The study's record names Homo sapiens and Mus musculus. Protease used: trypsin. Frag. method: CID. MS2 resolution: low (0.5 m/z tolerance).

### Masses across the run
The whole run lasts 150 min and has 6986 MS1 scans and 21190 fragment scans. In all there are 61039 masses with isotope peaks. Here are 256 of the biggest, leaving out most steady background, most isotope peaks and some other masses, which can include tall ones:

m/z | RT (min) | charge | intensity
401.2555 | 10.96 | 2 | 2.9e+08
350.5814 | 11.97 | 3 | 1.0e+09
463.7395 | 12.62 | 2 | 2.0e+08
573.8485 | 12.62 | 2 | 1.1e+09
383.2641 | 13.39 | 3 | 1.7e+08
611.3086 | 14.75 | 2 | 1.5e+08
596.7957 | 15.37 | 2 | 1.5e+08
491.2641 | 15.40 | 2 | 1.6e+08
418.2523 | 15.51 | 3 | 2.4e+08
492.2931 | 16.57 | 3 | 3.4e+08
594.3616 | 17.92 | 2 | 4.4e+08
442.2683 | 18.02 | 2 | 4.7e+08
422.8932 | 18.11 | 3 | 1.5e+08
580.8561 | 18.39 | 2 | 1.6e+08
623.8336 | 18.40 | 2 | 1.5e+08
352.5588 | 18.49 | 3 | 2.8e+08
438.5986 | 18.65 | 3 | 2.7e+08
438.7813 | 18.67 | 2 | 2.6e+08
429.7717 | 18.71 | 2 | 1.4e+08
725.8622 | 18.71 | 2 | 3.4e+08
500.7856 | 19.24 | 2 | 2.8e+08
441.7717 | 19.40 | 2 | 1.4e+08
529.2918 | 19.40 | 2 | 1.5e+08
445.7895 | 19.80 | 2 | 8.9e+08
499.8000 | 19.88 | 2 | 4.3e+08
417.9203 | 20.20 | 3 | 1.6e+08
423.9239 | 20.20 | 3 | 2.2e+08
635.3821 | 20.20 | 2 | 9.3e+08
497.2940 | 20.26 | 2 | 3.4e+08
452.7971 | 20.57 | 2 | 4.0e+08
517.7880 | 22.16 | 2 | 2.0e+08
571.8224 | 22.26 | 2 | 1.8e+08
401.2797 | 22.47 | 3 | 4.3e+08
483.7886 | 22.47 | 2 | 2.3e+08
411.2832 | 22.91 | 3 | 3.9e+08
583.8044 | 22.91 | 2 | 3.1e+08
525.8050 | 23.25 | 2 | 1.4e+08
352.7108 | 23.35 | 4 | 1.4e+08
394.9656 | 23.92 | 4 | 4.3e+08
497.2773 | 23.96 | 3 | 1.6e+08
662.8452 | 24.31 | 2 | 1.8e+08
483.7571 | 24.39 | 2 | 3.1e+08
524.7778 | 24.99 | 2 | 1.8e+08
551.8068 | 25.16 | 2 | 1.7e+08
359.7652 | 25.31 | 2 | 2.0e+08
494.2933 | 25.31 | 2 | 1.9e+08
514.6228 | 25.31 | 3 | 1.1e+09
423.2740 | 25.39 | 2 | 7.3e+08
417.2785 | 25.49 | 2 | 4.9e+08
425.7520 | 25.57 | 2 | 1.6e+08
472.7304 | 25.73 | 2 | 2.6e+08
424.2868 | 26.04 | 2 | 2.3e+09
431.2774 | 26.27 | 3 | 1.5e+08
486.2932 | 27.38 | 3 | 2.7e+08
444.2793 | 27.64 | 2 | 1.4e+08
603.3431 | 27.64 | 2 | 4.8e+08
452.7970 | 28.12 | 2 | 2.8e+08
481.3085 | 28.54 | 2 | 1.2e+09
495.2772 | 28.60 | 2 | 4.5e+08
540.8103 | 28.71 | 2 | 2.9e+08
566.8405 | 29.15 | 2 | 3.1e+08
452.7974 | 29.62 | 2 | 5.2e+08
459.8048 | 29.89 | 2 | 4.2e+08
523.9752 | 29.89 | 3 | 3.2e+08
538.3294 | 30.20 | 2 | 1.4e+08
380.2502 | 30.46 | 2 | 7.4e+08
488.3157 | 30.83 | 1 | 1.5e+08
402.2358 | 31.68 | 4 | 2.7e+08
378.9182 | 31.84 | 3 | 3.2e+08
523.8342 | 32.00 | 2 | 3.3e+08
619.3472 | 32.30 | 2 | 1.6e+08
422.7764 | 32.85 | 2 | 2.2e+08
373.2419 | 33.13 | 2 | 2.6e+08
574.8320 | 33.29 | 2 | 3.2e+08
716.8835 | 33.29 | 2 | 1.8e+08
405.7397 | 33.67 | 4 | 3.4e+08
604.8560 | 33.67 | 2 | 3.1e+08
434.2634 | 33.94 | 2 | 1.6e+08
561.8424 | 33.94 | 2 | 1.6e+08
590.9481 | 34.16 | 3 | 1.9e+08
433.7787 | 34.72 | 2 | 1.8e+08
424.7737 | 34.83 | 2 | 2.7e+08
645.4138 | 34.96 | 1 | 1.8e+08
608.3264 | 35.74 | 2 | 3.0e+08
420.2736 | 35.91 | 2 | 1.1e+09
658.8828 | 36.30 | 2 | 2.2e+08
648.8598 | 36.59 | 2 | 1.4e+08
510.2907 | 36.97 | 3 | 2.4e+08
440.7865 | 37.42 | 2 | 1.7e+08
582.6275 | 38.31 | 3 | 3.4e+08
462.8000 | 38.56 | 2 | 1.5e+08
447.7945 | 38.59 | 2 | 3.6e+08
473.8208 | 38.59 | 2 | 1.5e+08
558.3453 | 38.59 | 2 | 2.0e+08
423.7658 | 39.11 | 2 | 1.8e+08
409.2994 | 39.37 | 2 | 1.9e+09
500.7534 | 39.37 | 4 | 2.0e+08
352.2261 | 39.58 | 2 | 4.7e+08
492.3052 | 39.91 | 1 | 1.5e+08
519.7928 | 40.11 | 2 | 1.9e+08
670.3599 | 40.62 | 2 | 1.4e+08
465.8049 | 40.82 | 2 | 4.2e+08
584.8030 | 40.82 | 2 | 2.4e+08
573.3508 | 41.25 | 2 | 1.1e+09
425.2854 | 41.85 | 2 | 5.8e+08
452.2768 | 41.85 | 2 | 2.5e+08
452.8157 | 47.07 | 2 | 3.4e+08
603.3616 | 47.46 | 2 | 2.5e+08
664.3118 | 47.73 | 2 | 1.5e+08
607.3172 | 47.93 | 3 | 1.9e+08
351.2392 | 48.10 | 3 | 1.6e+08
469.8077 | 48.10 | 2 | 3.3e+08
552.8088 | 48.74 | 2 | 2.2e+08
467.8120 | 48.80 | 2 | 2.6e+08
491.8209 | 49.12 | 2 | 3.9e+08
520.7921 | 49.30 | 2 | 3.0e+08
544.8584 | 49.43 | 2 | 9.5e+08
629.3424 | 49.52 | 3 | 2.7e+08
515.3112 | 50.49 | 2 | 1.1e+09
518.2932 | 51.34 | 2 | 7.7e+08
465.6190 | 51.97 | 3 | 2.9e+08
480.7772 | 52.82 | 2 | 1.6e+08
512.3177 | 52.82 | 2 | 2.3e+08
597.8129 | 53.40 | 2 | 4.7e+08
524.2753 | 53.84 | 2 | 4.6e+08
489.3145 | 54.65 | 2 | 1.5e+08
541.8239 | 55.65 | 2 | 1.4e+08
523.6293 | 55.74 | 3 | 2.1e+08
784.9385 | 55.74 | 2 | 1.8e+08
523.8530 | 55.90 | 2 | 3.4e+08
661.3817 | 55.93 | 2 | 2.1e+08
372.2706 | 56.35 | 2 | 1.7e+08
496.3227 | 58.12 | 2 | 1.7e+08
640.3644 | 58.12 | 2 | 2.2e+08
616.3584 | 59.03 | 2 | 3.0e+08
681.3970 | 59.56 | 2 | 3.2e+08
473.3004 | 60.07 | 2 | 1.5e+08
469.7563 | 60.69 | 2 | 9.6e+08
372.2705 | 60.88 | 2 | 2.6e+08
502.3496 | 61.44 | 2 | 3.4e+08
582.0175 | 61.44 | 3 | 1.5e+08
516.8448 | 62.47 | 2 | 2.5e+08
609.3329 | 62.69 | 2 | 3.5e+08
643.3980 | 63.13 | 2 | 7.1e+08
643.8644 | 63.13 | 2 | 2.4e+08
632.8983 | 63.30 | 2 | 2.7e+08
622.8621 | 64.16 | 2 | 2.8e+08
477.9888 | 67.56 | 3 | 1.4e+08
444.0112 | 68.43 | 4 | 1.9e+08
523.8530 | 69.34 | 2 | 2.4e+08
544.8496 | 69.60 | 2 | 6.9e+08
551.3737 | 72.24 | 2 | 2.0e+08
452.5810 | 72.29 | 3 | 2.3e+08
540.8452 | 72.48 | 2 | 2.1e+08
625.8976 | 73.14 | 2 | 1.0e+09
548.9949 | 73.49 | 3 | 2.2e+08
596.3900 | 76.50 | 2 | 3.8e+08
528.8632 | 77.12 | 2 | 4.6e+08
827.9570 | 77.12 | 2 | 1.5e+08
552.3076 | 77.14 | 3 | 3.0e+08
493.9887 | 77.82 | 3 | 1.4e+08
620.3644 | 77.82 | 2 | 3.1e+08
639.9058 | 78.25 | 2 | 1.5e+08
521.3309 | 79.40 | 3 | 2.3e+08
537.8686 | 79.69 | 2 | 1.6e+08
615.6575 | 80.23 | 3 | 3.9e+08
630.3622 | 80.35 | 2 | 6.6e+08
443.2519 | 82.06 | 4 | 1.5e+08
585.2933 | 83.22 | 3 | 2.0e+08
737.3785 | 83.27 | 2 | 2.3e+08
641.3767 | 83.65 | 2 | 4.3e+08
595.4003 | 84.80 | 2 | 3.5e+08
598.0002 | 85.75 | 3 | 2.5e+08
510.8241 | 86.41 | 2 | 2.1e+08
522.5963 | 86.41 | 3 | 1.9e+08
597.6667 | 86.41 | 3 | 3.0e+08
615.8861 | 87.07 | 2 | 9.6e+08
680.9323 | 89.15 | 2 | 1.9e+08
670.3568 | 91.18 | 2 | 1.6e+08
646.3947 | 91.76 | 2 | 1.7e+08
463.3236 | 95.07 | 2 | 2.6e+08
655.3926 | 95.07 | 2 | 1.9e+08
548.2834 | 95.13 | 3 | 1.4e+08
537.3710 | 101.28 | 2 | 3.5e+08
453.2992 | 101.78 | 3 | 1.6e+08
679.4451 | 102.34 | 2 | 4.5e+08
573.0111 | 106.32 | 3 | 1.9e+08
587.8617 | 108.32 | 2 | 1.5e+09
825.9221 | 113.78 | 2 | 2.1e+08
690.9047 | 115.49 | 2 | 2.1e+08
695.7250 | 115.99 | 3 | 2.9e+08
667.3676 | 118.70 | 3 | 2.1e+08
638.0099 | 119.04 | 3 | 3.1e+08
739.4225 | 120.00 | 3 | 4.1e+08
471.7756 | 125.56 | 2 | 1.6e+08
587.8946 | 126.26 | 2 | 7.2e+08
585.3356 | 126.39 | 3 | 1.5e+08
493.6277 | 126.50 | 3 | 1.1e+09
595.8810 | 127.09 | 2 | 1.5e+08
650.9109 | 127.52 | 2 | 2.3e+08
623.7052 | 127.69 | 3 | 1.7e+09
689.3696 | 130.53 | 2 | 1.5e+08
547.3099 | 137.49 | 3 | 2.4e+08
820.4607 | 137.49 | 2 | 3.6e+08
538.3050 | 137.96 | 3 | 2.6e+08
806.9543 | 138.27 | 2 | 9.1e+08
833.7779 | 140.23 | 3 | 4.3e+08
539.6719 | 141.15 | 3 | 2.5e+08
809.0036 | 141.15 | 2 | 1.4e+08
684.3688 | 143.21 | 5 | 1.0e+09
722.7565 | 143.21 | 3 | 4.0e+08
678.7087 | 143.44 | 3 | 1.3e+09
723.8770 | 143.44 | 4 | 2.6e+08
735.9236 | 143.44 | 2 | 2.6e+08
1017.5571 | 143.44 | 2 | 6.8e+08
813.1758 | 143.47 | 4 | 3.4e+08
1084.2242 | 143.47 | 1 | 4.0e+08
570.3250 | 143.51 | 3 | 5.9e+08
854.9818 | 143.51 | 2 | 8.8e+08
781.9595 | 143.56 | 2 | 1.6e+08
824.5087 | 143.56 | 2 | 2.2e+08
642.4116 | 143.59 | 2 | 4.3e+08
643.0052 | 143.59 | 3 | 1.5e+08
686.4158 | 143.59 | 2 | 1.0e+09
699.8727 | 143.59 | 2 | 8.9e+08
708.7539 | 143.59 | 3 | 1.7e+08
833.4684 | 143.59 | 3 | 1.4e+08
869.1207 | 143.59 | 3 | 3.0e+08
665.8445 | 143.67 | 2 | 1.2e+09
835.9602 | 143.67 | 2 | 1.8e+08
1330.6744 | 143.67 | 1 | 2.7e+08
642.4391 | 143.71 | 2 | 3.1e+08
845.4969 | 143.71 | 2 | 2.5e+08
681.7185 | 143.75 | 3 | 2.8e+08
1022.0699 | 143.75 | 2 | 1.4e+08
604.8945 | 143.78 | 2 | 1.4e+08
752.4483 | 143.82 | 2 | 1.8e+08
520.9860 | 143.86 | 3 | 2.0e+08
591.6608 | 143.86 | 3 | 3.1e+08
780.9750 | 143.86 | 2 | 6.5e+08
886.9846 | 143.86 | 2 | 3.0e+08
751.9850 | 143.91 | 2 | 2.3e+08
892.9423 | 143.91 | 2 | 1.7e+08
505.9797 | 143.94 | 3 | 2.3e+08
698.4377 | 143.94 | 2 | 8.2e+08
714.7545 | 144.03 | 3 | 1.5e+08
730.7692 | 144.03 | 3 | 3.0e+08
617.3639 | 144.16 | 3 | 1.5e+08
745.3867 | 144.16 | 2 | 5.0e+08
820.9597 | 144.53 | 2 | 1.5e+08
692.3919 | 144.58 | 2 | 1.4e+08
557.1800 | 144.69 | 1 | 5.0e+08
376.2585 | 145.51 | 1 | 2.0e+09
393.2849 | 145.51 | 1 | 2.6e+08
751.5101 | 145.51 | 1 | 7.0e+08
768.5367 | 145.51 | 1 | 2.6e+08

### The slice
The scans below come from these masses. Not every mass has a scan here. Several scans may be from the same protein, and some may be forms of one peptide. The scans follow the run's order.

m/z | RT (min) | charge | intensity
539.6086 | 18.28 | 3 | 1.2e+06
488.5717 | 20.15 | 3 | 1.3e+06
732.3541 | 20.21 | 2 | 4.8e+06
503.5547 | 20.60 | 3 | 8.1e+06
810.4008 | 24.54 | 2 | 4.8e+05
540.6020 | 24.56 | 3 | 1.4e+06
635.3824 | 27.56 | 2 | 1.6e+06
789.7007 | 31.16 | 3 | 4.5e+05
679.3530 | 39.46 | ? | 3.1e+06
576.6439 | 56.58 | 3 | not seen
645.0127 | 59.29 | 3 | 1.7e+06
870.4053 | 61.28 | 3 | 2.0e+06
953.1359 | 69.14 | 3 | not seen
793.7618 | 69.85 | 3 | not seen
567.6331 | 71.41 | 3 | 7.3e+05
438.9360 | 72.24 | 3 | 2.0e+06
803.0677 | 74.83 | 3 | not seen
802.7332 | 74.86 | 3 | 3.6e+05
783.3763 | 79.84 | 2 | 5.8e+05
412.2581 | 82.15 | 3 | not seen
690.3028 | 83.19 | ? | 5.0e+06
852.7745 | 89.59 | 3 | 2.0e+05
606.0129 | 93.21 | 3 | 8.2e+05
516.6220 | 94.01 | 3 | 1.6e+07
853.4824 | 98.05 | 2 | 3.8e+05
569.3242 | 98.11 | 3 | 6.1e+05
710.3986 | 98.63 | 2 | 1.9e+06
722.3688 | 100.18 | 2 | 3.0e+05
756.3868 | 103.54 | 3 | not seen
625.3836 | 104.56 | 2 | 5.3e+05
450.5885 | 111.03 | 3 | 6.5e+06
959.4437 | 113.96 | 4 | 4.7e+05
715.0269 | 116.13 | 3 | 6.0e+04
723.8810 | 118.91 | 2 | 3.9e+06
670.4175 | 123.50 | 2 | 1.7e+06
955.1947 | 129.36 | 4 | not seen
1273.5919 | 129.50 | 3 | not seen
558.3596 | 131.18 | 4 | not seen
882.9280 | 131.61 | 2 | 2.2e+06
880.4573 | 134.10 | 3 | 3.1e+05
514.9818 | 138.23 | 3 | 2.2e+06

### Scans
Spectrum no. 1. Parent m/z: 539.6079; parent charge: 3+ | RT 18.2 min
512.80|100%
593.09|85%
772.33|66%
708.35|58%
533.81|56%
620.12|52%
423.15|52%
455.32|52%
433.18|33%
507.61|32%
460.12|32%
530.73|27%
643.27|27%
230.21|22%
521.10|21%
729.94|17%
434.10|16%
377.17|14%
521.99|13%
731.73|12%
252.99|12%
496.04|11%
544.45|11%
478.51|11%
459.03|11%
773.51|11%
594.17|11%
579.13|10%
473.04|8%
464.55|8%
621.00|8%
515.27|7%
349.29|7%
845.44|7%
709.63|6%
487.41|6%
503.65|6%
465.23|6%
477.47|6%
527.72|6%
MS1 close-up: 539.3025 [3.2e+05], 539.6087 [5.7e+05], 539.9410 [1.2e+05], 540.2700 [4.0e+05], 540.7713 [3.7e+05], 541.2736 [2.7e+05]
Plausible peptides: {"[TMT6plex]-ENAVEHDC[Carbamidomethyl]GK[TMT6plex]": "99%"}
Marked peaks: y5^2+ 423.15; y2 433.18; b6^2+ 455.32; b2 473.04; b7-H2O^2+ 503.65; b7^2+ 512.80; precursor-H2O^3+ 533.81; b3 544.45; y3 or b8^2+ 593.09; b4 643.27; y4 708.35; b5 772.33; b5 isotope 773.51; y5 845.44

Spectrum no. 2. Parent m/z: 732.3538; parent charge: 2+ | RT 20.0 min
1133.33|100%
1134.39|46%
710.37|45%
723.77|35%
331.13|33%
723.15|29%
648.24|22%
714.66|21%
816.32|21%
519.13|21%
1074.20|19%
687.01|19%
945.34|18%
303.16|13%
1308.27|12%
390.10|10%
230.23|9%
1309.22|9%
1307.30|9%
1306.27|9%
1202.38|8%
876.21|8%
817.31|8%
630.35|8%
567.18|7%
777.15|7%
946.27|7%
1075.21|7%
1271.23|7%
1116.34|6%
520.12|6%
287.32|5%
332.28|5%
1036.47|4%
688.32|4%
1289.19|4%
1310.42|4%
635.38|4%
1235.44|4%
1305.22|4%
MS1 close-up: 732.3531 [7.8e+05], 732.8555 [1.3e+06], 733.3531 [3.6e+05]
Plausible peptides: {"[TMT6plex]-TPC[Carbamidomethyl]VEEEQSR": "99%"}
Marked peaks: a1 303.16; b1 331.13; y3 390.10; y4 519.13; y4 isotope 520.12; y9^2+ 567.18; y5 648.24; precursor-H2O^2+ 723.15; y6 777.15; b5 816.32; b5 isotope 817.31; y7 876.21; b6 945.34; b6 isotope 946.27; y8 1036.47; y9-NH3 1116.34; y9 1133.33; y9 isotope 1134.39; b8 1202.38

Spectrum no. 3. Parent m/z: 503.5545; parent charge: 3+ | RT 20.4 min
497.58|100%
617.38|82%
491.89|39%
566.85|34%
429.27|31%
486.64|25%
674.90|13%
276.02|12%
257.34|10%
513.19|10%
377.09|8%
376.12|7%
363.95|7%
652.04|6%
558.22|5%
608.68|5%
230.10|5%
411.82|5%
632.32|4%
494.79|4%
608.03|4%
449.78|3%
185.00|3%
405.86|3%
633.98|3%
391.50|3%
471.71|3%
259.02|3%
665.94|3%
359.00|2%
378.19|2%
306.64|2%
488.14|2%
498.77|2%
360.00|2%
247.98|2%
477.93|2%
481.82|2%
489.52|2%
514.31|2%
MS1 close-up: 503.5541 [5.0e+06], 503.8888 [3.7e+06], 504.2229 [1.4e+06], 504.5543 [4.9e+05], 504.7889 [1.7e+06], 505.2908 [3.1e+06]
Plausible peptides: {"C[Carbamidomethyl]DTC[Carbamidomethyl]DMNVHK[TMT6plex]": "99%"}
Marked peaks: y2^2+ 257.34; b2 276.02; y3^2+ 306.64; b3-H2O 359.00; y1 376.12; b3 377.09; b3 isotope 378.19; y5^2+ 429.27; y6^2+ 486.64; precursor-H2O^3+ 497.58; y2 513.19; y2 isotope 514.31; y7^2+ 566.85; y8^2+ 617.38; b5 652.04; y9^2+ 674.90

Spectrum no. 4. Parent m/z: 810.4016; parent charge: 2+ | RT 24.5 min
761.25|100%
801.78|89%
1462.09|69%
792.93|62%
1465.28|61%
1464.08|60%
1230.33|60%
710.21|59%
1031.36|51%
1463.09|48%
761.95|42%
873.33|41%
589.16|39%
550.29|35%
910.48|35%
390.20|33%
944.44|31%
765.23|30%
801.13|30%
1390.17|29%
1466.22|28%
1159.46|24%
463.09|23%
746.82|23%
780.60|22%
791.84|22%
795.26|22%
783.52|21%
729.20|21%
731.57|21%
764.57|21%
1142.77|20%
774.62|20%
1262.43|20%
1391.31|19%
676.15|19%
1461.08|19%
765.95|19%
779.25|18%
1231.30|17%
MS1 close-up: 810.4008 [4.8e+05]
Plausible peptides: {"[TMT6plex]-C[Carbamidomethyl]AQSAYC[Carbamidomethyl]SSK[TMT6plex]": "99%"}
Marked peaks: b1 390.20; y2 463.09; y3 550.29; b3 589.16; b4 676.15; y4 710.21; b5-H2O 729.20; precursor-H2O^2+ 801.78; y5 873.33; b6 910.48; y6 944.44; y7 1031.36; y8 1159.46; y9 1230.33; y9 isotope 1231.30

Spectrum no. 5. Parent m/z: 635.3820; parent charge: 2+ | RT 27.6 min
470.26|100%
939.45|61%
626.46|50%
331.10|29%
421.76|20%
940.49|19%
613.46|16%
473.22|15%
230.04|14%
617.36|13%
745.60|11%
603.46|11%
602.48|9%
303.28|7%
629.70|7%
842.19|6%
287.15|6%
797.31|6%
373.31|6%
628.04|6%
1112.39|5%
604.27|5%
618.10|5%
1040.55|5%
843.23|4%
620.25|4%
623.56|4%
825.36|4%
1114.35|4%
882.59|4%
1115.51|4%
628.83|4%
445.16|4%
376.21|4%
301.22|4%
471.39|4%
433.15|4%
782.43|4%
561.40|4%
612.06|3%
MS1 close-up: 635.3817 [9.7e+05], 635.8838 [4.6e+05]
Plausible peptides: {"[TMT6plex]-ASGPSPAPK[TMT6plex]": "90%", "[TMT6plex]-TPPPSQGK[TMT6plex]": "5%"}
Another sequence also explains some of the peaks.
Marked peaks, taking the likeliest candidate: b1 301.22; y1 376.21; b3 445.16; y2 473.22; precursor-H2O^2+ 626.46; b7 797.31; y6 825.36; y7 882.59

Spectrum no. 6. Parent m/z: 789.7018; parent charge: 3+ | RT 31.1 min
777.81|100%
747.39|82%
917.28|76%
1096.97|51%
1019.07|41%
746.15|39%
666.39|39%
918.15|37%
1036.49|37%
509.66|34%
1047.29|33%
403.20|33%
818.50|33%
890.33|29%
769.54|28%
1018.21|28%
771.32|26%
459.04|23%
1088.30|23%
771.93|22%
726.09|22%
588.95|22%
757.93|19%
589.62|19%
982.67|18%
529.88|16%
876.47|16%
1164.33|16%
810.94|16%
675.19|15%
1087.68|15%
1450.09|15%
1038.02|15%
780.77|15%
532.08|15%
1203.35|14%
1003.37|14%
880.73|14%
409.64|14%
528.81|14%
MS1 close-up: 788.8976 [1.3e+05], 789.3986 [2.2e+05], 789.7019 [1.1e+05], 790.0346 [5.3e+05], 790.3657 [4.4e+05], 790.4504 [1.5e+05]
Plausible peptides: {"[TMT6plex]-TC[Carbamidomethyl]QGAAVTGQQC[Carbamidomethyl]EGTGEEVR": "99%"}
Marked peaks: y3 403.20; y4 532.08; b11^2+ 666.39; y12^2+ 675.19; y13^2+ 726.09; b12^2+ 746.15; y7 or b5 747.39; y15^2+ or b13^2+ 810.94; b6 818.50; y8 876.47; b15^2+ 890.33; b7 917.28; b7 isotope 918.15; y19^2+ 1019.07; y9 1036.49; b18^2+ 1047.29; b19-H2O^2+ 1088.30; b19^2+ 1096.97; y10 1164.33

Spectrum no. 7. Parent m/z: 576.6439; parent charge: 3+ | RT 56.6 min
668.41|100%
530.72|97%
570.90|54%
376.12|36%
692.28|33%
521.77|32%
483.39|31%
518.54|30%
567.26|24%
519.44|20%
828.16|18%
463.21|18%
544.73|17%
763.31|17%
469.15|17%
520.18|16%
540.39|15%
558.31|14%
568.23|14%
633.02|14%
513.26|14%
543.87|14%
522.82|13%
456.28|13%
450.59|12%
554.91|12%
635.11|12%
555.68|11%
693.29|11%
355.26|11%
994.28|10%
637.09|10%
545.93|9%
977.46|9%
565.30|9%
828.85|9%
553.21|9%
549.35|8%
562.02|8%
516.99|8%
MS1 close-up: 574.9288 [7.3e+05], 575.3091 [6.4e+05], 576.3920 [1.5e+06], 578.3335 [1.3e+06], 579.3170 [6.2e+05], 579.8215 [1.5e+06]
Plausible peptides: {"[TMT6plex]-IIPDC[Carbamidomethyl]HADNSK[TMT6plex]": "99%"}
Marked peaks: y1 376.12; y6^2+ 450.59; b2 456.28; y2 463.21; b6^2+ 483.39; y7-H2O^2+ 521.77; y7^2+ 530.72; b3 553.21; b8-H2O^2+ 567.26; precursor-H2O^3+ 570.90; b4 668.41; y4 692.28; y5 763.31

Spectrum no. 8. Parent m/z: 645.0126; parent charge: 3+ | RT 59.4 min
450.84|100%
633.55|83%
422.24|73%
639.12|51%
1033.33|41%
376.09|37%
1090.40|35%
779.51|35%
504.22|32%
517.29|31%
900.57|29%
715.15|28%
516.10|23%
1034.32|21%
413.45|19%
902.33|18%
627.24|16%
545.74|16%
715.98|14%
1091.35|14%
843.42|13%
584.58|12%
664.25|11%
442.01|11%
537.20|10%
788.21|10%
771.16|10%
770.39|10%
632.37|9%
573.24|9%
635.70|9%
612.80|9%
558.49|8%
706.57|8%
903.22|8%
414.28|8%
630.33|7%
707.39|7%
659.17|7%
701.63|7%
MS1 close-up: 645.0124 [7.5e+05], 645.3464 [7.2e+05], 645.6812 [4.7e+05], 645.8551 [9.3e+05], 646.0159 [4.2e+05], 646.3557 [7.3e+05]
Plausible peptides: {"[TMT6plex]-NTLTENMGPNQQK[TMT6plex]": "99%"}
Marked peaks: y1 376.09; y5^2+ 422.24; y6^2+ 450.84; y2 504.22; y7^2+ 516.10; b7^2+ 517.29; b8^2+ 545.74; y8^2+ 573.24; y3 632.37; precursor-H2O^3+ 639.12; b4 659.17; b11^2+ 715.15; b5-H2O or b12-H2O^2+ 770.39; b12^2+ 779.51; b5 788.21; y5 843.42; y6 900.57; b6 902.33; b6 isotope 903.22; b7 1033.33; b7 isotope 1034.32; b8 1090.40; b8 isotope 1091.35

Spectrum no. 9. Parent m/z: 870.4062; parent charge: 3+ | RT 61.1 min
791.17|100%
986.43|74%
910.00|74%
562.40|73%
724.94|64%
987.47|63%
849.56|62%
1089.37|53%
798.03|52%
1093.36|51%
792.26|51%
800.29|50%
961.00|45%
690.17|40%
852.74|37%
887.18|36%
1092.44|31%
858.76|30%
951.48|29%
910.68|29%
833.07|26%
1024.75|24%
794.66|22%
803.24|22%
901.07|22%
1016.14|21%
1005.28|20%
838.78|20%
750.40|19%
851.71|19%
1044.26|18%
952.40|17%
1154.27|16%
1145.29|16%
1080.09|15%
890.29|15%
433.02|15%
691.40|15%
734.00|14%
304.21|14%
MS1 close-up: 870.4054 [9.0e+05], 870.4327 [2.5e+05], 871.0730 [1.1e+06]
Plausible peptides: {"[TMT6plex]-LNQSGASVGTDEESDVTQEEER": "99%"}
Marked peaks: y2 304.21; y3 433.02; y4 562.40; y5 690.17; b13-H2O^2+ 750.40; y6 791.17; y6 isotope 792.26; b6 800.29; b14^2+ or y14-H2O^2+ 803.24; b7 887.18; y7 890.29; b16-H2O^2+ 901.07; b16^2+ 910.00; b17-H2O^2+ 951.48; b8 986.43; y8 1005.28; b18^2+ 1024.75; b19-H2O^2+ 1080.09; b19^2+ 1089.37; y9 1092.44

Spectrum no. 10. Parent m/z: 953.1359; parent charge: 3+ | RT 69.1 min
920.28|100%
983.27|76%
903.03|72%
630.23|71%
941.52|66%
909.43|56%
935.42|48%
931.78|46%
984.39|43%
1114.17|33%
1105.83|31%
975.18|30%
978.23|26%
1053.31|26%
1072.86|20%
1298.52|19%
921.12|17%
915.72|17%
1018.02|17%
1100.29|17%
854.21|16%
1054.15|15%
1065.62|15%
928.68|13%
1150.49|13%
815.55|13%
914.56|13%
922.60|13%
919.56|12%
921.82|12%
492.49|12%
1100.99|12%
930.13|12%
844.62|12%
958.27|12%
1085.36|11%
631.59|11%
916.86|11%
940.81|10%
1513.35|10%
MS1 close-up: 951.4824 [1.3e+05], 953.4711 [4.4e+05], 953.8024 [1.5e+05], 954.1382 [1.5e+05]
Plausible peptides: {"[TMT6plex]-SSGAT[Phospho]PVSGPPPPSASSTPAGQPTAVSR": "60%", "[TMT6plex]-SS[Phospho]GATPVSGPPPPSASSTPAGQPTAVSR": "20%", "[TMT6plex]-S[Phospho]SGATPVSGPPPPSASSTPAGQPTAVSR": "5%"}
The doubt is over which residue is modified.
Marked peaks, taking the likeliest candidate: y10^2+ 492.49; y6 630.23; y8 815.55; y18^2+ 854.21; y19^2+ 903.03; b7 909.43; precursor-H3PO4^3+ 920.28; y20-H2O^2+ 922.60; y20^2+ 931.78; y21^2+ 975.18; y10 983.27; y10 isotope 984.39; b9 1053.31; b9 isotope 1054.15; b22-H3PO4^2+ 1065.62; y23^2+ 1072.86; b23-H3PO4^2+ or b22^2+ 1114.17; b10 1150.49; b26^2+ 1298.52

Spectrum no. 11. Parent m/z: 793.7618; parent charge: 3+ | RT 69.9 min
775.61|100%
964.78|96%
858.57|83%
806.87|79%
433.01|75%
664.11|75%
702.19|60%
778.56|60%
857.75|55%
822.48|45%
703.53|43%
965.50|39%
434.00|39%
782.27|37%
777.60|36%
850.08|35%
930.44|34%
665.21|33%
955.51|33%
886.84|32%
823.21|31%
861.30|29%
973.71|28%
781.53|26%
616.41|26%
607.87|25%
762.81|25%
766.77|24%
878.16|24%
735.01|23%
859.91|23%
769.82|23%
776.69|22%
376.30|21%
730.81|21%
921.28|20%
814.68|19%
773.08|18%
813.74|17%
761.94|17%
Plausible peptides: {"[TMT6plex]-QSSAVSASGNLNGGIAAGSSGK[TMT6plex] at M+1": "85%"}
Marked peaks: y1 376.30; y2 433.01; b11^2+ 616.41; y5 664.11; y5 isotope 665.21; b5 702.19; b14^2+ 730.81; y6 735.01; b16^2+ 822.48; b17^2+ 857.75; b18^2+ 886.84; b20^2+ 973.71

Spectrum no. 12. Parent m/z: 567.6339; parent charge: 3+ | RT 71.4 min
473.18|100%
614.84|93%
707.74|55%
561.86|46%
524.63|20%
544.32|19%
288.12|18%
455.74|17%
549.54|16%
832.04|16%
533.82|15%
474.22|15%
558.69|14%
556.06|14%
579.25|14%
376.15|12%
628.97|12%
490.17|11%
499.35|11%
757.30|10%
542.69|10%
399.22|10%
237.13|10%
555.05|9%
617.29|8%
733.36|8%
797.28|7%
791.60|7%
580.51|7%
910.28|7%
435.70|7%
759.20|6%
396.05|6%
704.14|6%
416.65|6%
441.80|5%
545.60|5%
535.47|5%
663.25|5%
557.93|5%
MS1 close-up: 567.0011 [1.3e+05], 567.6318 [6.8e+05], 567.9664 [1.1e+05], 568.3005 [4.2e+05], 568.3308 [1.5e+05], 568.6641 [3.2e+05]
Plausible peptides: {"[TMT6plex]-HDEWLSC[Carbamidomethyl]APK[TMT6plex]": "99%"}
Marked peaks: y2^2+ 237.13; y1 376.15; y5^2+ 396.05; b4^2+ 399.22; b5^2+ 455.74; y2 473.18; y2 isotope 474.22; b6-H2O^2+ 490.17; b6^2+ 499.35; y3 544.32; y7^2+ 545.60; precursor-H2O^3+ 561.86; b7^2+ 579.25; b8^2+ 614.84; b9^2+ 663.25; y4 704.14; b4 797.28; b5 910.28

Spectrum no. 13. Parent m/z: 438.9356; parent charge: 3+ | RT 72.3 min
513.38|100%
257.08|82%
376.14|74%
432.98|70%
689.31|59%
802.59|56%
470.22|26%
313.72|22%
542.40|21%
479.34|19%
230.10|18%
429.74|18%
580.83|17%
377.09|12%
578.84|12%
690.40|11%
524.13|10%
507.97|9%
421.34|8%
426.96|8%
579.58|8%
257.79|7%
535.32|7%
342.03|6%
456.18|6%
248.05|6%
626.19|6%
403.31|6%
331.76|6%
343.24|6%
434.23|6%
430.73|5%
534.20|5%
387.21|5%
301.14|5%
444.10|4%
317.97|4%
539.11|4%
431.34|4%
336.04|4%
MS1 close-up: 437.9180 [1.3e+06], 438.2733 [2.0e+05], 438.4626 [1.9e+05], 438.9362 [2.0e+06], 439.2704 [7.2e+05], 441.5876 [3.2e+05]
Plausible peptides: {"[TMT6plex]-APGSFLHK[TMT6plex]": "98%"}
Marked peaks: y2^2+ 257.08; b1 301.14; y3^2+ 313.72; y1 376.14; y1 isotope 377.09; y4^2+ 387.21; precursor-H2O^3+ 432.98; b7^2+ 470.22; y7^2+ 507.97; y2 513.38; b4 542.40; b5 689.31; b5 isotope 690.40; b6 802.59

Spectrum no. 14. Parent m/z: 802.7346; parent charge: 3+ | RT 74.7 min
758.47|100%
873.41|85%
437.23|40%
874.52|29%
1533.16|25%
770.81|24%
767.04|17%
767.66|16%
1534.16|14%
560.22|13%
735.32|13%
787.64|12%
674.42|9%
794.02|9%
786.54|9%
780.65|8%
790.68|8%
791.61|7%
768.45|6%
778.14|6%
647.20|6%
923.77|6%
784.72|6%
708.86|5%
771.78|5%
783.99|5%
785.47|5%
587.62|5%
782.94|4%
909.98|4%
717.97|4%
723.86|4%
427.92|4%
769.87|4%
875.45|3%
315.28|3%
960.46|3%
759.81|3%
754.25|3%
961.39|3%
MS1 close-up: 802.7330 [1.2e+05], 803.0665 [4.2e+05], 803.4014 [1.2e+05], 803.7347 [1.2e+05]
Plausible peptides: {"[TMT6plex]-ENDFPQSGQDSVPESPSK[TMT6plex]": "90%"}
Marked peaks: y6^2+ 437.23; y3 or a3 560.22; y9^2+ 587.62; y4 647.20; b10^2+ 674.42; b11-H2O^2+ 708.86; b11^2+ 717.97; y12^2+ 723.86; b4 735.32; b12-H2O^2+ 758.47; b12^2+ 767.04; y13^2+ 787.64; y6 873.41; y6 isotope 874.52; y15^2+ 909.98; b15^2+ 923.77; b6 960.46

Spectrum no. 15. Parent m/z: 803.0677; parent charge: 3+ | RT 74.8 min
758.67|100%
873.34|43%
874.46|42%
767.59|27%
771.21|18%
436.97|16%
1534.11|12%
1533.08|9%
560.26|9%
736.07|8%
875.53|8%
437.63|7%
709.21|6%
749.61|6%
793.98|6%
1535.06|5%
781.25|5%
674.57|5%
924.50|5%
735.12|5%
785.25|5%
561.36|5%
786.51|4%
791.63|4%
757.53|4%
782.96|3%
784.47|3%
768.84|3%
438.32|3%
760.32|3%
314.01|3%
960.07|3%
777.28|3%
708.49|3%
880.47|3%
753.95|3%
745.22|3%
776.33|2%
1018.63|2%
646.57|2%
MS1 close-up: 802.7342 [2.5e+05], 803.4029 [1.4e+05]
Plausible peptides: {"[TMT6plex]-ENDFPQSGQDSVPESPSK[TMT6plex] at M+1": "80%"}
Marked peaks: y6^2+ 436.97; y3 560.26; b4 735.12; b12-H2O^2+ 758.67; b12^2+ 767.59; y5 776.33; y6 873.34; b14^2+ 880.47

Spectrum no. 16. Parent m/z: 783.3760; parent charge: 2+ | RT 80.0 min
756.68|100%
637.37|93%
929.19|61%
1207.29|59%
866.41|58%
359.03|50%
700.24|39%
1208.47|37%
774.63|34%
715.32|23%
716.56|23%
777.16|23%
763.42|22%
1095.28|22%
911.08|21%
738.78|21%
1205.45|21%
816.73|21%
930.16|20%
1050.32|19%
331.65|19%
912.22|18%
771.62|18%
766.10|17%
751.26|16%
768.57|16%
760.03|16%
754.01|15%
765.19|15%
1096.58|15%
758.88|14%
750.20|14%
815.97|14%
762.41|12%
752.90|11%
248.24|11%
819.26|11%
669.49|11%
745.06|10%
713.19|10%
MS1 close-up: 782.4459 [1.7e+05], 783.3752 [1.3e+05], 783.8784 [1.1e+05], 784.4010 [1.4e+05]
Plausible peptides: {"[TMT6plex]-EPEDNDYLWR": "90%"}
Marked peaks: b1 359.03; y4 637.37; b4 700.24; precursor-H2O^2+ 774.63; y6 866.41; b6 929.19; b6 isotope 930.16; b8 1205.45; y9 1207.29; y9 isotope 1208.47

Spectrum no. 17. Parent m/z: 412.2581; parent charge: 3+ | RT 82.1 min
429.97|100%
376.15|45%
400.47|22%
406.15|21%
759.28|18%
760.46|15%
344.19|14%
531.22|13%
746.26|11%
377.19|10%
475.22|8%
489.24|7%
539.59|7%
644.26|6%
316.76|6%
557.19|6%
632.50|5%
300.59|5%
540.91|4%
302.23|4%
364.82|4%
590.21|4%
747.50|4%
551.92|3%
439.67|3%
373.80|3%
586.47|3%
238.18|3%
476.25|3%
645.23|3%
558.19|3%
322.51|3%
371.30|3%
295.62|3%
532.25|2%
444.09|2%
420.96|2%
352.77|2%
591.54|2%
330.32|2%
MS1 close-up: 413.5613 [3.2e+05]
Plausible peptides: {"[TMT6plex]-MAVTNLK[TMT6plex]": "95%"}
Marked peaks: y4-NH3^2+ or y4-H2O^2+ 344.19; y4^2+ 352.77; y1 376.15; y1 isotope 377.19; precursor-H2O^3+ 406.15; b6^2+ 429.97; y2 489.24; b3 531.22; b3 isotope 532.25; b5 746.26

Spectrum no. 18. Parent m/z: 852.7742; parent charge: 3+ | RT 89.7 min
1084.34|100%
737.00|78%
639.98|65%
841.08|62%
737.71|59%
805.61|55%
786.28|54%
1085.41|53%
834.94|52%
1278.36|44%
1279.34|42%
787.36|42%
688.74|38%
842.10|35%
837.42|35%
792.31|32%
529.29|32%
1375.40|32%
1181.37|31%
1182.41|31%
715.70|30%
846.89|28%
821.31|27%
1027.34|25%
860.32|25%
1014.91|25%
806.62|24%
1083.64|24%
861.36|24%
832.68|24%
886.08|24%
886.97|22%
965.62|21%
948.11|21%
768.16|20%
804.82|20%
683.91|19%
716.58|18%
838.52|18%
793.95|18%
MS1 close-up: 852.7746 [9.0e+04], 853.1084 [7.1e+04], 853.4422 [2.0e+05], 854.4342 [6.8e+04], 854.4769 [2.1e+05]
Plausible peptides: {"[TMT6plex]-LADVSAPSGGPPPPHSPYSGPPSR": "99%"}
Marked peaks: b3 529.29; b12^2+ or y12^2+ 639.98; y13^2+ or b13^2+ 688.74; y14^2+ or b14^2+ 737.00; b6-H2O 768.16; b6 786.28; y16^2+ 793.95; b15^2+ 805.61; y17^2+ 837.42; precursor-H2O^3+ 846.89; y8 860.32; y18^2+ 886.08; y21^2+ 1014.91; b9 1027.34; y10 or b10 1084.34; y11 1181.37; y12 or b12 1278.36; y13 or b13 1375.40

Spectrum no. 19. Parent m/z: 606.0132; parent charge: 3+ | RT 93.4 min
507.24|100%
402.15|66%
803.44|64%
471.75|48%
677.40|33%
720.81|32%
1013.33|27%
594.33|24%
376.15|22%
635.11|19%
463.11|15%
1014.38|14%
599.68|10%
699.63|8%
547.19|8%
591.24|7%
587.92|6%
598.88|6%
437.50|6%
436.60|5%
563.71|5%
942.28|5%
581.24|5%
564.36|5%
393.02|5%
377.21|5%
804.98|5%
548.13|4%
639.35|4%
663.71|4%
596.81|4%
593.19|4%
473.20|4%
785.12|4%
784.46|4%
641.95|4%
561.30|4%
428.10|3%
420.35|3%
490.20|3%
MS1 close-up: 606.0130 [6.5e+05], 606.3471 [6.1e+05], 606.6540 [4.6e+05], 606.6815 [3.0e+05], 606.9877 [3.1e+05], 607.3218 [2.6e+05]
Plausible peptides: {"[TMT6plex]-VLSAAEAAAPDGASK[TMT6plex]": "90%"}
Marked peaks: y1 376.15; y1 isotope 377.21; y6^2+ 402.15; y2 463.11; b8^2+ 471.75; y8^2+ 473.20; b9^2+ 507.24; y4 591.24; y11-H2O^2+ 599.68; y12-H2O^2+ 635.11; b12^2+ 641.95; b13^2+ 677.40; b14^2+ 720.81; y6 803.44; b8 942.28; b9 1013.33; b9 isotope 1014.38

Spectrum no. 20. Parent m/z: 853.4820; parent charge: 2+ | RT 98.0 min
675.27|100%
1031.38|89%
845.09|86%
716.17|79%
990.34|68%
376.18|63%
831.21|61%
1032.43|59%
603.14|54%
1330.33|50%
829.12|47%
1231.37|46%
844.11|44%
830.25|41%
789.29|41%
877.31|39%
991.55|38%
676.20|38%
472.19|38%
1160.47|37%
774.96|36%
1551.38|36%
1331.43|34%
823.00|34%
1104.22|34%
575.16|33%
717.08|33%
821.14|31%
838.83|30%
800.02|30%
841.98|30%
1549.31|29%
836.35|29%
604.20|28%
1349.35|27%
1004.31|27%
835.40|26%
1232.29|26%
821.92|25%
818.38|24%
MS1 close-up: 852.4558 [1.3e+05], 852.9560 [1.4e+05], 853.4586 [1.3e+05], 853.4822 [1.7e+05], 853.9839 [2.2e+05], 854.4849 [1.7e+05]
Plausible peptides: {"[TMT6plex]-QNMILSDEAVK[TMT6plex]": "99%"}
Marked peaks: y1 376.18; b2 472.19; a3 575.16; b3 603.14; b3 isotope 604.20; y4 675.27; y4 isotope 676.20; b4 716.17; b4 isotope 717.08; precursor-H2O^2+ 844.11; y6 877.31; y7 990.34; b7 1031.38; b7 isotope 1032.43; b8 1160.47; b9 1231.37; b9 isotope 1232.29

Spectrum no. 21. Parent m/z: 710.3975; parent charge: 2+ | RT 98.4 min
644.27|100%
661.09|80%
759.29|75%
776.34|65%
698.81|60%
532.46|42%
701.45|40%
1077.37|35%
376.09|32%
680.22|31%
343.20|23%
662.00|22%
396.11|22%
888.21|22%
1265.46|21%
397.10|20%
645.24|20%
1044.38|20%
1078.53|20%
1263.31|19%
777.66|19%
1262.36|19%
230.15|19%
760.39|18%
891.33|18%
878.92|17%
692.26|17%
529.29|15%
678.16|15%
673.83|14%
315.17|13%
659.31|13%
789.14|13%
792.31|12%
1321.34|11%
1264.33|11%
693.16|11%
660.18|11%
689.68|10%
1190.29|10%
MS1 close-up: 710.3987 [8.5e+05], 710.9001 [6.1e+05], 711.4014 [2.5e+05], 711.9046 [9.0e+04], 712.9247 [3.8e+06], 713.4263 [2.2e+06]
Plausible peptides: {"[TMT6plex]-LWDDEGVK[TMT6plex]": "99%"}
Marked peaks: a1 315.17; b1 343.20; y1 376.09; b2 529.29; b3 644.27; b3 isotope 645.24; y4 661.09; y4 isotope 662.00; precursor-H2O^2+ 701.45; b4 759.29; b4 isotope 760.39; y5 776.34; b5 888.21; y6 891.33; b7 1044.38; y7 1077.37; y7 isotope 1078.53

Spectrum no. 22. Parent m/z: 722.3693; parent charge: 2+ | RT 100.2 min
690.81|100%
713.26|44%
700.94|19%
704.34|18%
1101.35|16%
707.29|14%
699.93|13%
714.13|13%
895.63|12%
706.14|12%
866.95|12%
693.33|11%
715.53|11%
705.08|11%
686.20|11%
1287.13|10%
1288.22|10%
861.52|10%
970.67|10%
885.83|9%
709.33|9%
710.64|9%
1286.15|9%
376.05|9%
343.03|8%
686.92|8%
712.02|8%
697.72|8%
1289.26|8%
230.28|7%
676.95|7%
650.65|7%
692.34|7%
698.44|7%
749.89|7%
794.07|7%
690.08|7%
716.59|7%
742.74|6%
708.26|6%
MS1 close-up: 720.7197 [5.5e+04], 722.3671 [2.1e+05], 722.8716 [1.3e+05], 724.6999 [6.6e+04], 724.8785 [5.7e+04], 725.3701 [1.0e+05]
Plausible peptides: {"[TMT6plex]-LMQC[Carbamidomethyl]VSSFSR": "90%"}
Marked peaks: b1 343.03; precursor-H2O^2+ 713.26; b5 861.52; y8 970.67; y9 1101.35

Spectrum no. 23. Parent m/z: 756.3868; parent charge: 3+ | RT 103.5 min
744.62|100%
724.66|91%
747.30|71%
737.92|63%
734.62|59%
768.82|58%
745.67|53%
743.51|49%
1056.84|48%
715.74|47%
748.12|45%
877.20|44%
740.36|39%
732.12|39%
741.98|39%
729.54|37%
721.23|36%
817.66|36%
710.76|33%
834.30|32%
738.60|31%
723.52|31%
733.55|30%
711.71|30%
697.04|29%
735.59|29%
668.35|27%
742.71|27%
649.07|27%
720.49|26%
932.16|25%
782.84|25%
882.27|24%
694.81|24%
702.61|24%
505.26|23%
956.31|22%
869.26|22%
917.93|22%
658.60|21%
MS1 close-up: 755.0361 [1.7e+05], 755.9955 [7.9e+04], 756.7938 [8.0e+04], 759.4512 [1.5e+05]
Plausible peptides: no reliable match

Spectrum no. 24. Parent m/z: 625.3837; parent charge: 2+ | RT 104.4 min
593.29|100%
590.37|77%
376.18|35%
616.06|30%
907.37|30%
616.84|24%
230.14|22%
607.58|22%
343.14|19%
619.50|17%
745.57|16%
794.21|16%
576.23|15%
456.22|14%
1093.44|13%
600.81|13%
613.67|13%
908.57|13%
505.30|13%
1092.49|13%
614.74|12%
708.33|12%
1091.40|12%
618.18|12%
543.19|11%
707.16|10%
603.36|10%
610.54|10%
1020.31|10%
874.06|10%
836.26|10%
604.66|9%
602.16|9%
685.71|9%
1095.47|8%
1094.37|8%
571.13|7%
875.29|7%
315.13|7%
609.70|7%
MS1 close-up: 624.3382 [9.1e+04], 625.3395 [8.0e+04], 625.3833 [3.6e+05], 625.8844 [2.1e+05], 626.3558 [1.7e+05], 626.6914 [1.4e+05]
Plausible peptides: {"[TMT6plex]-ILSMAEK[TMT6plex]": "99%"}
Marked peaks: a1 315.13; b1 343.14; y1 376.18; b2 456.22; y2 505.30; b3 543.19; y3 576.23; precursor-H2O^2+ 616.06; y4 707.16; y5 794.21; y6 907.37

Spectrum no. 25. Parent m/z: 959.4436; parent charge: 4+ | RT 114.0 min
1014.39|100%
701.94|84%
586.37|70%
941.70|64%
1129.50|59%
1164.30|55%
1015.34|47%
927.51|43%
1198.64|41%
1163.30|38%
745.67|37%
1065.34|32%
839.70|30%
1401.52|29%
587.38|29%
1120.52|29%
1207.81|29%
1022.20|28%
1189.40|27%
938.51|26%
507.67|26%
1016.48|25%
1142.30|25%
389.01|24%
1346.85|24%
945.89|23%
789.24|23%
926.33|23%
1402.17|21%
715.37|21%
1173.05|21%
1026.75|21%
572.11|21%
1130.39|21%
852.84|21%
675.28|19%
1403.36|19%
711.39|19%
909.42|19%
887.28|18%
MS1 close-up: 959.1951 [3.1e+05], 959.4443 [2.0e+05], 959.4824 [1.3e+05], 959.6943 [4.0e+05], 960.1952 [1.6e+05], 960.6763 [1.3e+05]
Plausible peptides: {"[TMT6plex]-GGEELDGFEGEASSTSM[Oxidation]ISGASSPYQPTTEPVSQR at M+1": "90%"}
Marked peaks: y9^2+ 507.67; y5 586.37; y5 isotope 587.38; b11^2+ 675.28; y12^2+ 701.94; b5 or y6 715.37; y16^2+ 852.84; b7 887.28; y9 1014.39; y9 isotope 1015.34; b18^2+ 1022.20; y19^2+ 1026.75; b19^2+ 1065.34; y21^2+ or b21-H2O^2+ 1120.52; b21^2+ 1129.50; y10 1142.30; b9 1163.30; y22^2+ 1164.30; b22^2+ 1173.05; y23^2+ or b23-H2O^2+ 1207.81; b25^2+ 1346.85; b26-H2O^2+ 1401.52

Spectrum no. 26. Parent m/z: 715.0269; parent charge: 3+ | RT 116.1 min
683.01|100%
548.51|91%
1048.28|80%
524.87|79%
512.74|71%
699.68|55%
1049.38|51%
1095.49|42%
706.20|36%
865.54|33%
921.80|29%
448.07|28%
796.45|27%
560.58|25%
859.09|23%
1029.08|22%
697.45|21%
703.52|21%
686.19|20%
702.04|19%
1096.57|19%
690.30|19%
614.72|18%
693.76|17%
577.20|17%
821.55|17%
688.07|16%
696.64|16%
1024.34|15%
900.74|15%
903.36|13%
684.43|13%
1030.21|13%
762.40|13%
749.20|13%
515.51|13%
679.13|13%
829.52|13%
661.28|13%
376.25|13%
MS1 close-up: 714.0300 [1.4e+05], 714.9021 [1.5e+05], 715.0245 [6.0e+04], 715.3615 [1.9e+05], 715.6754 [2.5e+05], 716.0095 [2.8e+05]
Plausible peptides: {"[TMT6plex]-GQSFFVEAPDSPATAAYR": "90%"}
Marked peaks: b7^2+ 512.74; y10^2+ 524.87; y11^2+ 560.58; y7 749.20; b5 796.45; y15^2+ 821.55; b15-H2O^2+ 859.09; b16^2+ 903.36; b7 1024.34; y10 1048.28; y10 isotope 1049.38; b8 1095.49; b8 isotope 1096.57

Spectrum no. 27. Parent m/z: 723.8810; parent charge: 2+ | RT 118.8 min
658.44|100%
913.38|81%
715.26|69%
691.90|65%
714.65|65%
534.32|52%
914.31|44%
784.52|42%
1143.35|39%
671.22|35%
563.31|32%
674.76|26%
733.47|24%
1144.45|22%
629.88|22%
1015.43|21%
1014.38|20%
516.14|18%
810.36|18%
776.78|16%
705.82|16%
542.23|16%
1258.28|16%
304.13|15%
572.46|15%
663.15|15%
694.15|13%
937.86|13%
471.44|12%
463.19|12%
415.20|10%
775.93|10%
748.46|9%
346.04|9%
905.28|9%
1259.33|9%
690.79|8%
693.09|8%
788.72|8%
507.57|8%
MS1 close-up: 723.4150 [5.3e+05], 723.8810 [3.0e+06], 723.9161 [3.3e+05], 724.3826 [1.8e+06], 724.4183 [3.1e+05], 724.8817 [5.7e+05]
Plausible peptides: {"[TMT6plex]-QLAELETEDGL": "99%"}
Marked peaks: y3 304.13; y4-H2O 415.20; b2 471.44; y5-H2O 516.14; y5 534.32; b3 542.23; y6 663.15; b4 671.22; precursor-H2O^2+ 714.65; b5 784.52; y8 905.28; b6 913.38; b6 isotope 914.31; b7 1014.38; b8 1143.35; b8 isotope 1144.45; b9 1258.28; b9 isotope 1259.33

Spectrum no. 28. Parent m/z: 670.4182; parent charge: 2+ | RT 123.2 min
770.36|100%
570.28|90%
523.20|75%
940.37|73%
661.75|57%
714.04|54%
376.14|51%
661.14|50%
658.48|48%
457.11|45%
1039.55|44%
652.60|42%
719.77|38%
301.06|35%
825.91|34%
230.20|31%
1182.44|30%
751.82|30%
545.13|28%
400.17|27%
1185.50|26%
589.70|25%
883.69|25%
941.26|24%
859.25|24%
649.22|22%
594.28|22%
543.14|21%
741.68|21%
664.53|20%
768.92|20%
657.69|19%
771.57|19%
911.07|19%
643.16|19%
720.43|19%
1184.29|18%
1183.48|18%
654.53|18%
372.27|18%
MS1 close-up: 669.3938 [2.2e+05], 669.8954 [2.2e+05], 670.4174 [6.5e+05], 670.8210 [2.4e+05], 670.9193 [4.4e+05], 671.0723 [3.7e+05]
Plausible peptides: {"[TMT6plex]-AVGLPLGLSAGR": "90%"}
Marked peaks: b1 301.06; a2 372.27; b2 400.17; b3 457.11; y6-NH3 543.14; b4 570.28; b5-H2O 649.22; precursor-H2O^2+ 661.75; y8 770.36; y10 940.37; y10 isotope 941.26; y11 1039.55

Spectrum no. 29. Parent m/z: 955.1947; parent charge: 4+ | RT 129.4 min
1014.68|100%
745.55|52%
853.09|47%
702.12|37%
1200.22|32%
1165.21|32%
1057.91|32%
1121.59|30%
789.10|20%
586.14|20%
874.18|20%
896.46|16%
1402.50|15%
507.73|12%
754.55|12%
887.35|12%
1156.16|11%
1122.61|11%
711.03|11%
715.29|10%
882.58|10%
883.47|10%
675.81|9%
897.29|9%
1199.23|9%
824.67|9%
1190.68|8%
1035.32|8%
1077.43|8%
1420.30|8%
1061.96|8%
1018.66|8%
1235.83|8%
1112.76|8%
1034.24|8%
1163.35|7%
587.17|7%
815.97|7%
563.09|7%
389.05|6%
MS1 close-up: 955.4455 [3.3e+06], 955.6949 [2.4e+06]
Plausible peptides: {"[TMT6plex]-GGEELDGFEGEASSTSMISGASSPYQPTTEPVSQR": "99%"}
Marked peaks: y9^2+ 507.73; y5 586.14; y5 isotope 587.17; y12^2+ 702.12; b12^2+ 711.03; y6 or b5 715.29; y13^2+ 745.55; b13^2+ 754.55; y14^2+ 789.10; y15^2+ 824.67; y16^2+ 853.09; b7 887.35; y17^2+ 896.46; y19^2+ 1018.66; b8 1034.24; b19^2+ 1057.91; y20^2+ 1061.96; b20-H2O^2+ or b20-NH3^2+ 1077.43; b21^2+ 1121.59; y22^2+ or b22-H2O^2+ 1156.16; b9 1163.35; b22^2+ 1165.21; y23-H2O^2+ 1190.68

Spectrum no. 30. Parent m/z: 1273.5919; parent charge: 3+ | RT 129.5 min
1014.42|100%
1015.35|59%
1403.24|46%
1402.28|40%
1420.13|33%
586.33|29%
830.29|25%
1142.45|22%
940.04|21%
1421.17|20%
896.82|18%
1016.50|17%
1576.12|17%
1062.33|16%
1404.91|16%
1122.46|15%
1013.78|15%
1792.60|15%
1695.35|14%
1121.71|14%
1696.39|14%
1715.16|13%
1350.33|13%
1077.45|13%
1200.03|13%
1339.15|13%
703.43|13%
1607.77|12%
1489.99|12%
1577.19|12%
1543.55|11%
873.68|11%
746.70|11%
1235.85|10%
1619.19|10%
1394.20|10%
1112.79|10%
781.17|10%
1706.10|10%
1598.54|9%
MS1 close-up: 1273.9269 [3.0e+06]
Plausible peptides: {"[TMT6plex]-GGEELDGFEGEASSTSMISGASSPYQPTTEPVSQR at M+1": "90%"}
Marked peaks: y5 586.33; b6 830.29; y17^2+ 896.82; b18^2+ 1013.78; y9 1014.42; y9 isotope 1015.35; y20^2+ 1062.33; y21^2+ or b21-H2O^2+ 1112.79; b21^2+ 1121.71; y10 1142.45; b26^2+ or y12 1402.28; b30-H2O^2+ 1607.77; b32^2+ 1715.16

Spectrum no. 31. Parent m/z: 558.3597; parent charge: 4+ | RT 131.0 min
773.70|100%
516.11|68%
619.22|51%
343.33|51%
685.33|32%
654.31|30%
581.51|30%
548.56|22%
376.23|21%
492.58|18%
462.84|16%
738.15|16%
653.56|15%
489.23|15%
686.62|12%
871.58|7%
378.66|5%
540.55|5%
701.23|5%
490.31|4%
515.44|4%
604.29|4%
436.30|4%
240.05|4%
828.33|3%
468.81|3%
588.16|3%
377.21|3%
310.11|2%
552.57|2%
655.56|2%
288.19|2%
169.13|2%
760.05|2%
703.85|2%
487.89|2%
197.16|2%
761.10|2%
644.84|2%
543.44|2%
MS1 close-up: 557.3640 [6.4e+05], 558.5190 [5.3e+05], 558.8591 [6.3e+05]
Plausible peptides: {"[TMT6plex]-ISK[TMT6plex]PPPEVPAAPVLK[TMT6plex]": "99%"}
Marked peaks: b1 or y4^2+ 343.33; y1 376.23; y1 isotope 377.21; y5^2+ 378.66; y7^2+ 462.84; y2 489.23; y2 isotope 490.31; b7^2+ 604.29; b8^2+ 654.31; y4 685.33; b10^2+ 738.15; b11^2+ 773.70; b13^2+ 871.58

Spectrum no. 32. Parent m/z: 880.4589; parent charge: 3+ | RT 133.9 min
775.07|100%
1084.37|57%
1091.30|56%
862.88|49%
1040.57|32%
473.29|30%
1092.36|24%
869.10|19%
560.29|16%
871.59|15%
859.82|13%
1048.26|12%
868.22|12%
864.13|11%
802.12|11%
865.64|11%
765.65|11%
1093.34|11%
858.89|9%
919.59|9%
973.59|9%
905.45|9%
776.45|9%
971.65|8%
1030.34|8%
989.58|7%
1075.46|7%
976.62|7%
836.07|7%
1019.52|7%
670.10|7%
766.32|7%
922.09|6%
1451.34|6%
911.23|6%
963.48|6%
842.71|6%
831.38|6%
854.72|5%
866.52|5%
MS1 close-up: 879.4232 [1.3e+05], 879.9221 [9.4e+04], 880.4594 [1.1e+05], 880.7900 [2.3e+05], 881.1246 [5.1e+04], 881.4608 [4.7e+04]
Plausible peptides: {"[TMT6plex]-QVDEGM[Oxidation]WPPPN[Deamidated]NLLNQSPK[TMT6plex]": "45%", "[TMT6plex]-QVDEGM[Oxidation]WPPPNN[Deamidated]LLNQSPK[TMT6plex]": "40%"}
The doubt is over which residue is modified.
Marked peaks, taking the likeliest candidate: y2 473.29; y3 560.29; y12^2+ 775.07; y5 802.12; y13-H2O^2+ 858.89; b13^2+ 862.88; y13^2+ 868.22; b6 905.45; b14^2+ 919.59; b15^2+ 976.62; b16^2+ 1040.57; b17^2+ 1084.37; b7 1091.30; b7 isotope 1092.36

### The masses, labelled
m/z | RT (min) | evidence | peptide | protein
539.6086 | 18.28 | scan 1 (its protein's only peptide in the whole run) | [TMT6plex]-ENAVEHDC[Carbamidomethyl]GK[TMT6plex] | Sema5a (rests on one peptide)
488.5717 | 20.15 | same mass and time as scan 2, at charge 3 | [TMT6plex]-TPC[Carbamidomethyl]VEEEQSR | Ttbk1
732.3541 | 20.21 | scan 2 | [TMT6plex]-TPC[Carbamidomethyl]VEEEQSR | Ttbk1
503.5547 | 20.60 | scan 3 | C[Carbamidomethyl]DTC[Carbamidomethyl]DMNVHK[TMT6plex] | Prkca
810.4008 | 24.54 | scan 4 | [TMT6plex]-C[Carbamidomethyl]AQSAYC[Carbamidomethyl]SSK[TMT6plex] | Mtmr9
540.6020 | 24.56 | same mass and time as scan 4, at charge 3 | [TMT6plex]-C[Carbamidomethyl]AQSAYC[Carbamidomethyl]SSK[TMT6plex] | Mtmr9
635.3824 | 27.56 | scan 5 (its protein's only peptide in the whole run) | [TMT6plex]-ASGPSPAPK[TMT6plex] | Pik3c2b (rests on one peptide)
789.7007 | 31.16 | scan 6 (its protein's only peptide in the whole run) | [TMT6plex]-TC[Carbamidomethyl]QGAAVTGQQC[Carbamidomethyl]EGTGEEVR | Adgrb3 (rests on one peptide)
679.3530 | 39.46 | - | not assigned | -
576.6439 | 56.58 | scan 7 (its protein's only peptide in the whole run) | [TMT6plex]-IIPDC[Carbamidomethyl]HADNSK[TMT6plex] | Usf2 (rests on one peptide)
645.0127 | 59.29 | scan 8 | [TMT6plex]-NTLTENMGPNQQK[TMT6plex] | Ranbp2
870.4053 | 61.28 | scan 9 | [TMT6plex]-LNQSGASVGTDEESDVTQEEER | Ranbp2
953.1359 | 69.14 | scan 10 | [TMT6plex]-SSGAT[Phospho]PVSGPPPPSASSTPAGQPTAVSR (site uncertain) | Srcin1
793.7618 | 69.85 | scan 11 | [TMT6plex]-QSSAVSASGNLNGGIAAGSSGK[TMT6plex] at M+1 | Ash2l
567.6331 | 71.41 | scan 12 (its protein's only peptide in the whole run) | [TMT6plex]-HDEWLSC[Carbamidomethyl]APK[TMT6plex] | Camta2 (rests on one peptide)
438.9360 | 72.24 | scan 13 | [TMT6plex]-APGSFLHK[TMT6plex] | Gpr162
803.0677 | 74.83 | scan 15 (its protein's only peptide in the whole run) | [TMT6plex]-ENDFPQSGQDSVPESPSK[TMT6plex] at M+1 (uncertain) | Nuak1, if the peptide is right (rests on one peptide)
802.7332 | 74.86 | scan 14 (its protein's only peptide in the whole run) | [TMT6plex]-ENDFPQSGQDSVPESPSK[TMT6plex] | Nuak1 (rests on one peptide)
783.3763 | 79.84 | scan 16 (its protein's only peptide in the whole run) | [TMT6plex]-EPEDNDYLWR | Slc4a4 (rests on one peptide)
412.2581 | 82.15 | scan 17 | [TMT6plex]-MAVTNLK[TMT6plex] | Exoc2
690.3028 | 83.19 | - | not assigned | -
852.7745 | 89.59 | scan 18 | [TMT6plex]-LADVSAPSGGPPPPHSPYSGPPSR | Srcin1
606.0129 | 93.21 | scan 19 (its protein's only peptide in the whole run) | [TMT6plex]-VLSAAEAAAPDGASK[TMT6plex] | Naa30 (rests on one peptide)
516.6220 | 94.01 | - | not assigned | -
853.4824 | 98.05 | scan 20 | [TMT6plex]-QNMILSDEAVK[TMT6plex] | Mia3
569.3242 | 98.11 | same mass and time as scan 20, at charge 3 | [TMT6plex]-QNMILSDEAVK[TMT6plex] | Mia3
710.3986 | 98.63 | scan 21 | [TMT6plex]-LWDDEGVK[TMT6plex] | Gnal
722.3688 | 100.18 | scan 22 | [TMT6plex]-LMQC[Carbamidomethyl]VSSFSR | Exoc2
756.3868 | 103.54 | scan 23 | not assigned | -
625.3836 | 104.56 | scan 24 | [TMT6plex]-ILSMAEK[TMT6plex] | Mia3
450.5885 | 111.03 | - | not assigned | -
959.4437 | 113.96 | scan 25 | [TMT6plex]-GGEELDGFEGEASSTSM[Oxidation]ISGASSPYQPTTEPVSQR at M+1 | Cmtm4
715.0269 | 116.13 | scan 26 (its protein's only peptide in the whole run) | [TMT6plex]-GQSFFVEAPDSPATAAYR | Nubp1 (rests on one peptide)
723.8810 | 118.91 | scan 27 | [TMT6plex]-QLAELETEDGL | Mtmr9
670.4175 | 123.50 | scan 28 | [TMT6plex]-AVGLPLGLSAGR | Gpr162
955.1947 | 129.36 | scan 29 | [TMT6plex]-GGEELDGFEGEASSTSMISGASSPYQPTTEPVSQR | Cmtm4
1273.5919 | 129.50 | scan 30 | [TMT6plex]-GGEELDGFEGEASSTSMISGASSPYQPTTEPVSQR at M+1 | Cmtm4
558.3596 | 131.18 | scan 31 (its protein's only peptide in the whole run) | [TMT6plex]-ISK[TMT6plex]PPPEVPAAPVLK[TMT6plex] | Gabra4 (rests on one peptide)
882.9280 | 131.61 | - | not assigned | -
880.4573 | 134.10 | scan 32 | [TMT6plex]-QVDEGM[Oxidation]WPPPN[Deamidated]NLLNQSPK[TMT6plex] (site uncertain) | Srcin1
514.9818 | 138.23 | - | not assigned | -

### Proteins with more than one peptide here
- Scans 4 and 27: 2 peptides of Myotubularin-related protein 9 (Mtmr9, Q9Z2D0). These scans cover residues 380-389 and 535-545 of its 545 residues.
- Scans 8 and 9: 2 peptides of E3 SUMO-protein ligase RanBP2 (Ranbp2, Q9ERU9). These scans cover residues 1103-1115 and 2121-2142 of its 3053 residues.
- Scans 10, 18 and 32: 3 peptides of SRC kinase signaling inhibitor 1 (Srcin1, Q9QWI6). These scans cover residues 544-567, 687-714 and 895-913 of its 1250 residues.
- Scans 13 and 28: 2 peptides of Probable G-protein coupled receptor 162 (Gpr162, Q3UN16). These scans cover residues 425-432 and 547-558 of its 588 residues.
- Scans 17 and 22: 2 peptides of Exocyst complex component 2 (Exoc2, Q9D4H1). These scans cover residues 185-191 and 839-848 of its 924 residues.
- Scans 20 and 24: 2 peptides of Transport and Golgi organization protein 1 homolog (Mia3, Q8BI84). These scans cover residues 967-973 and 1281-1291 of its 1930 residues.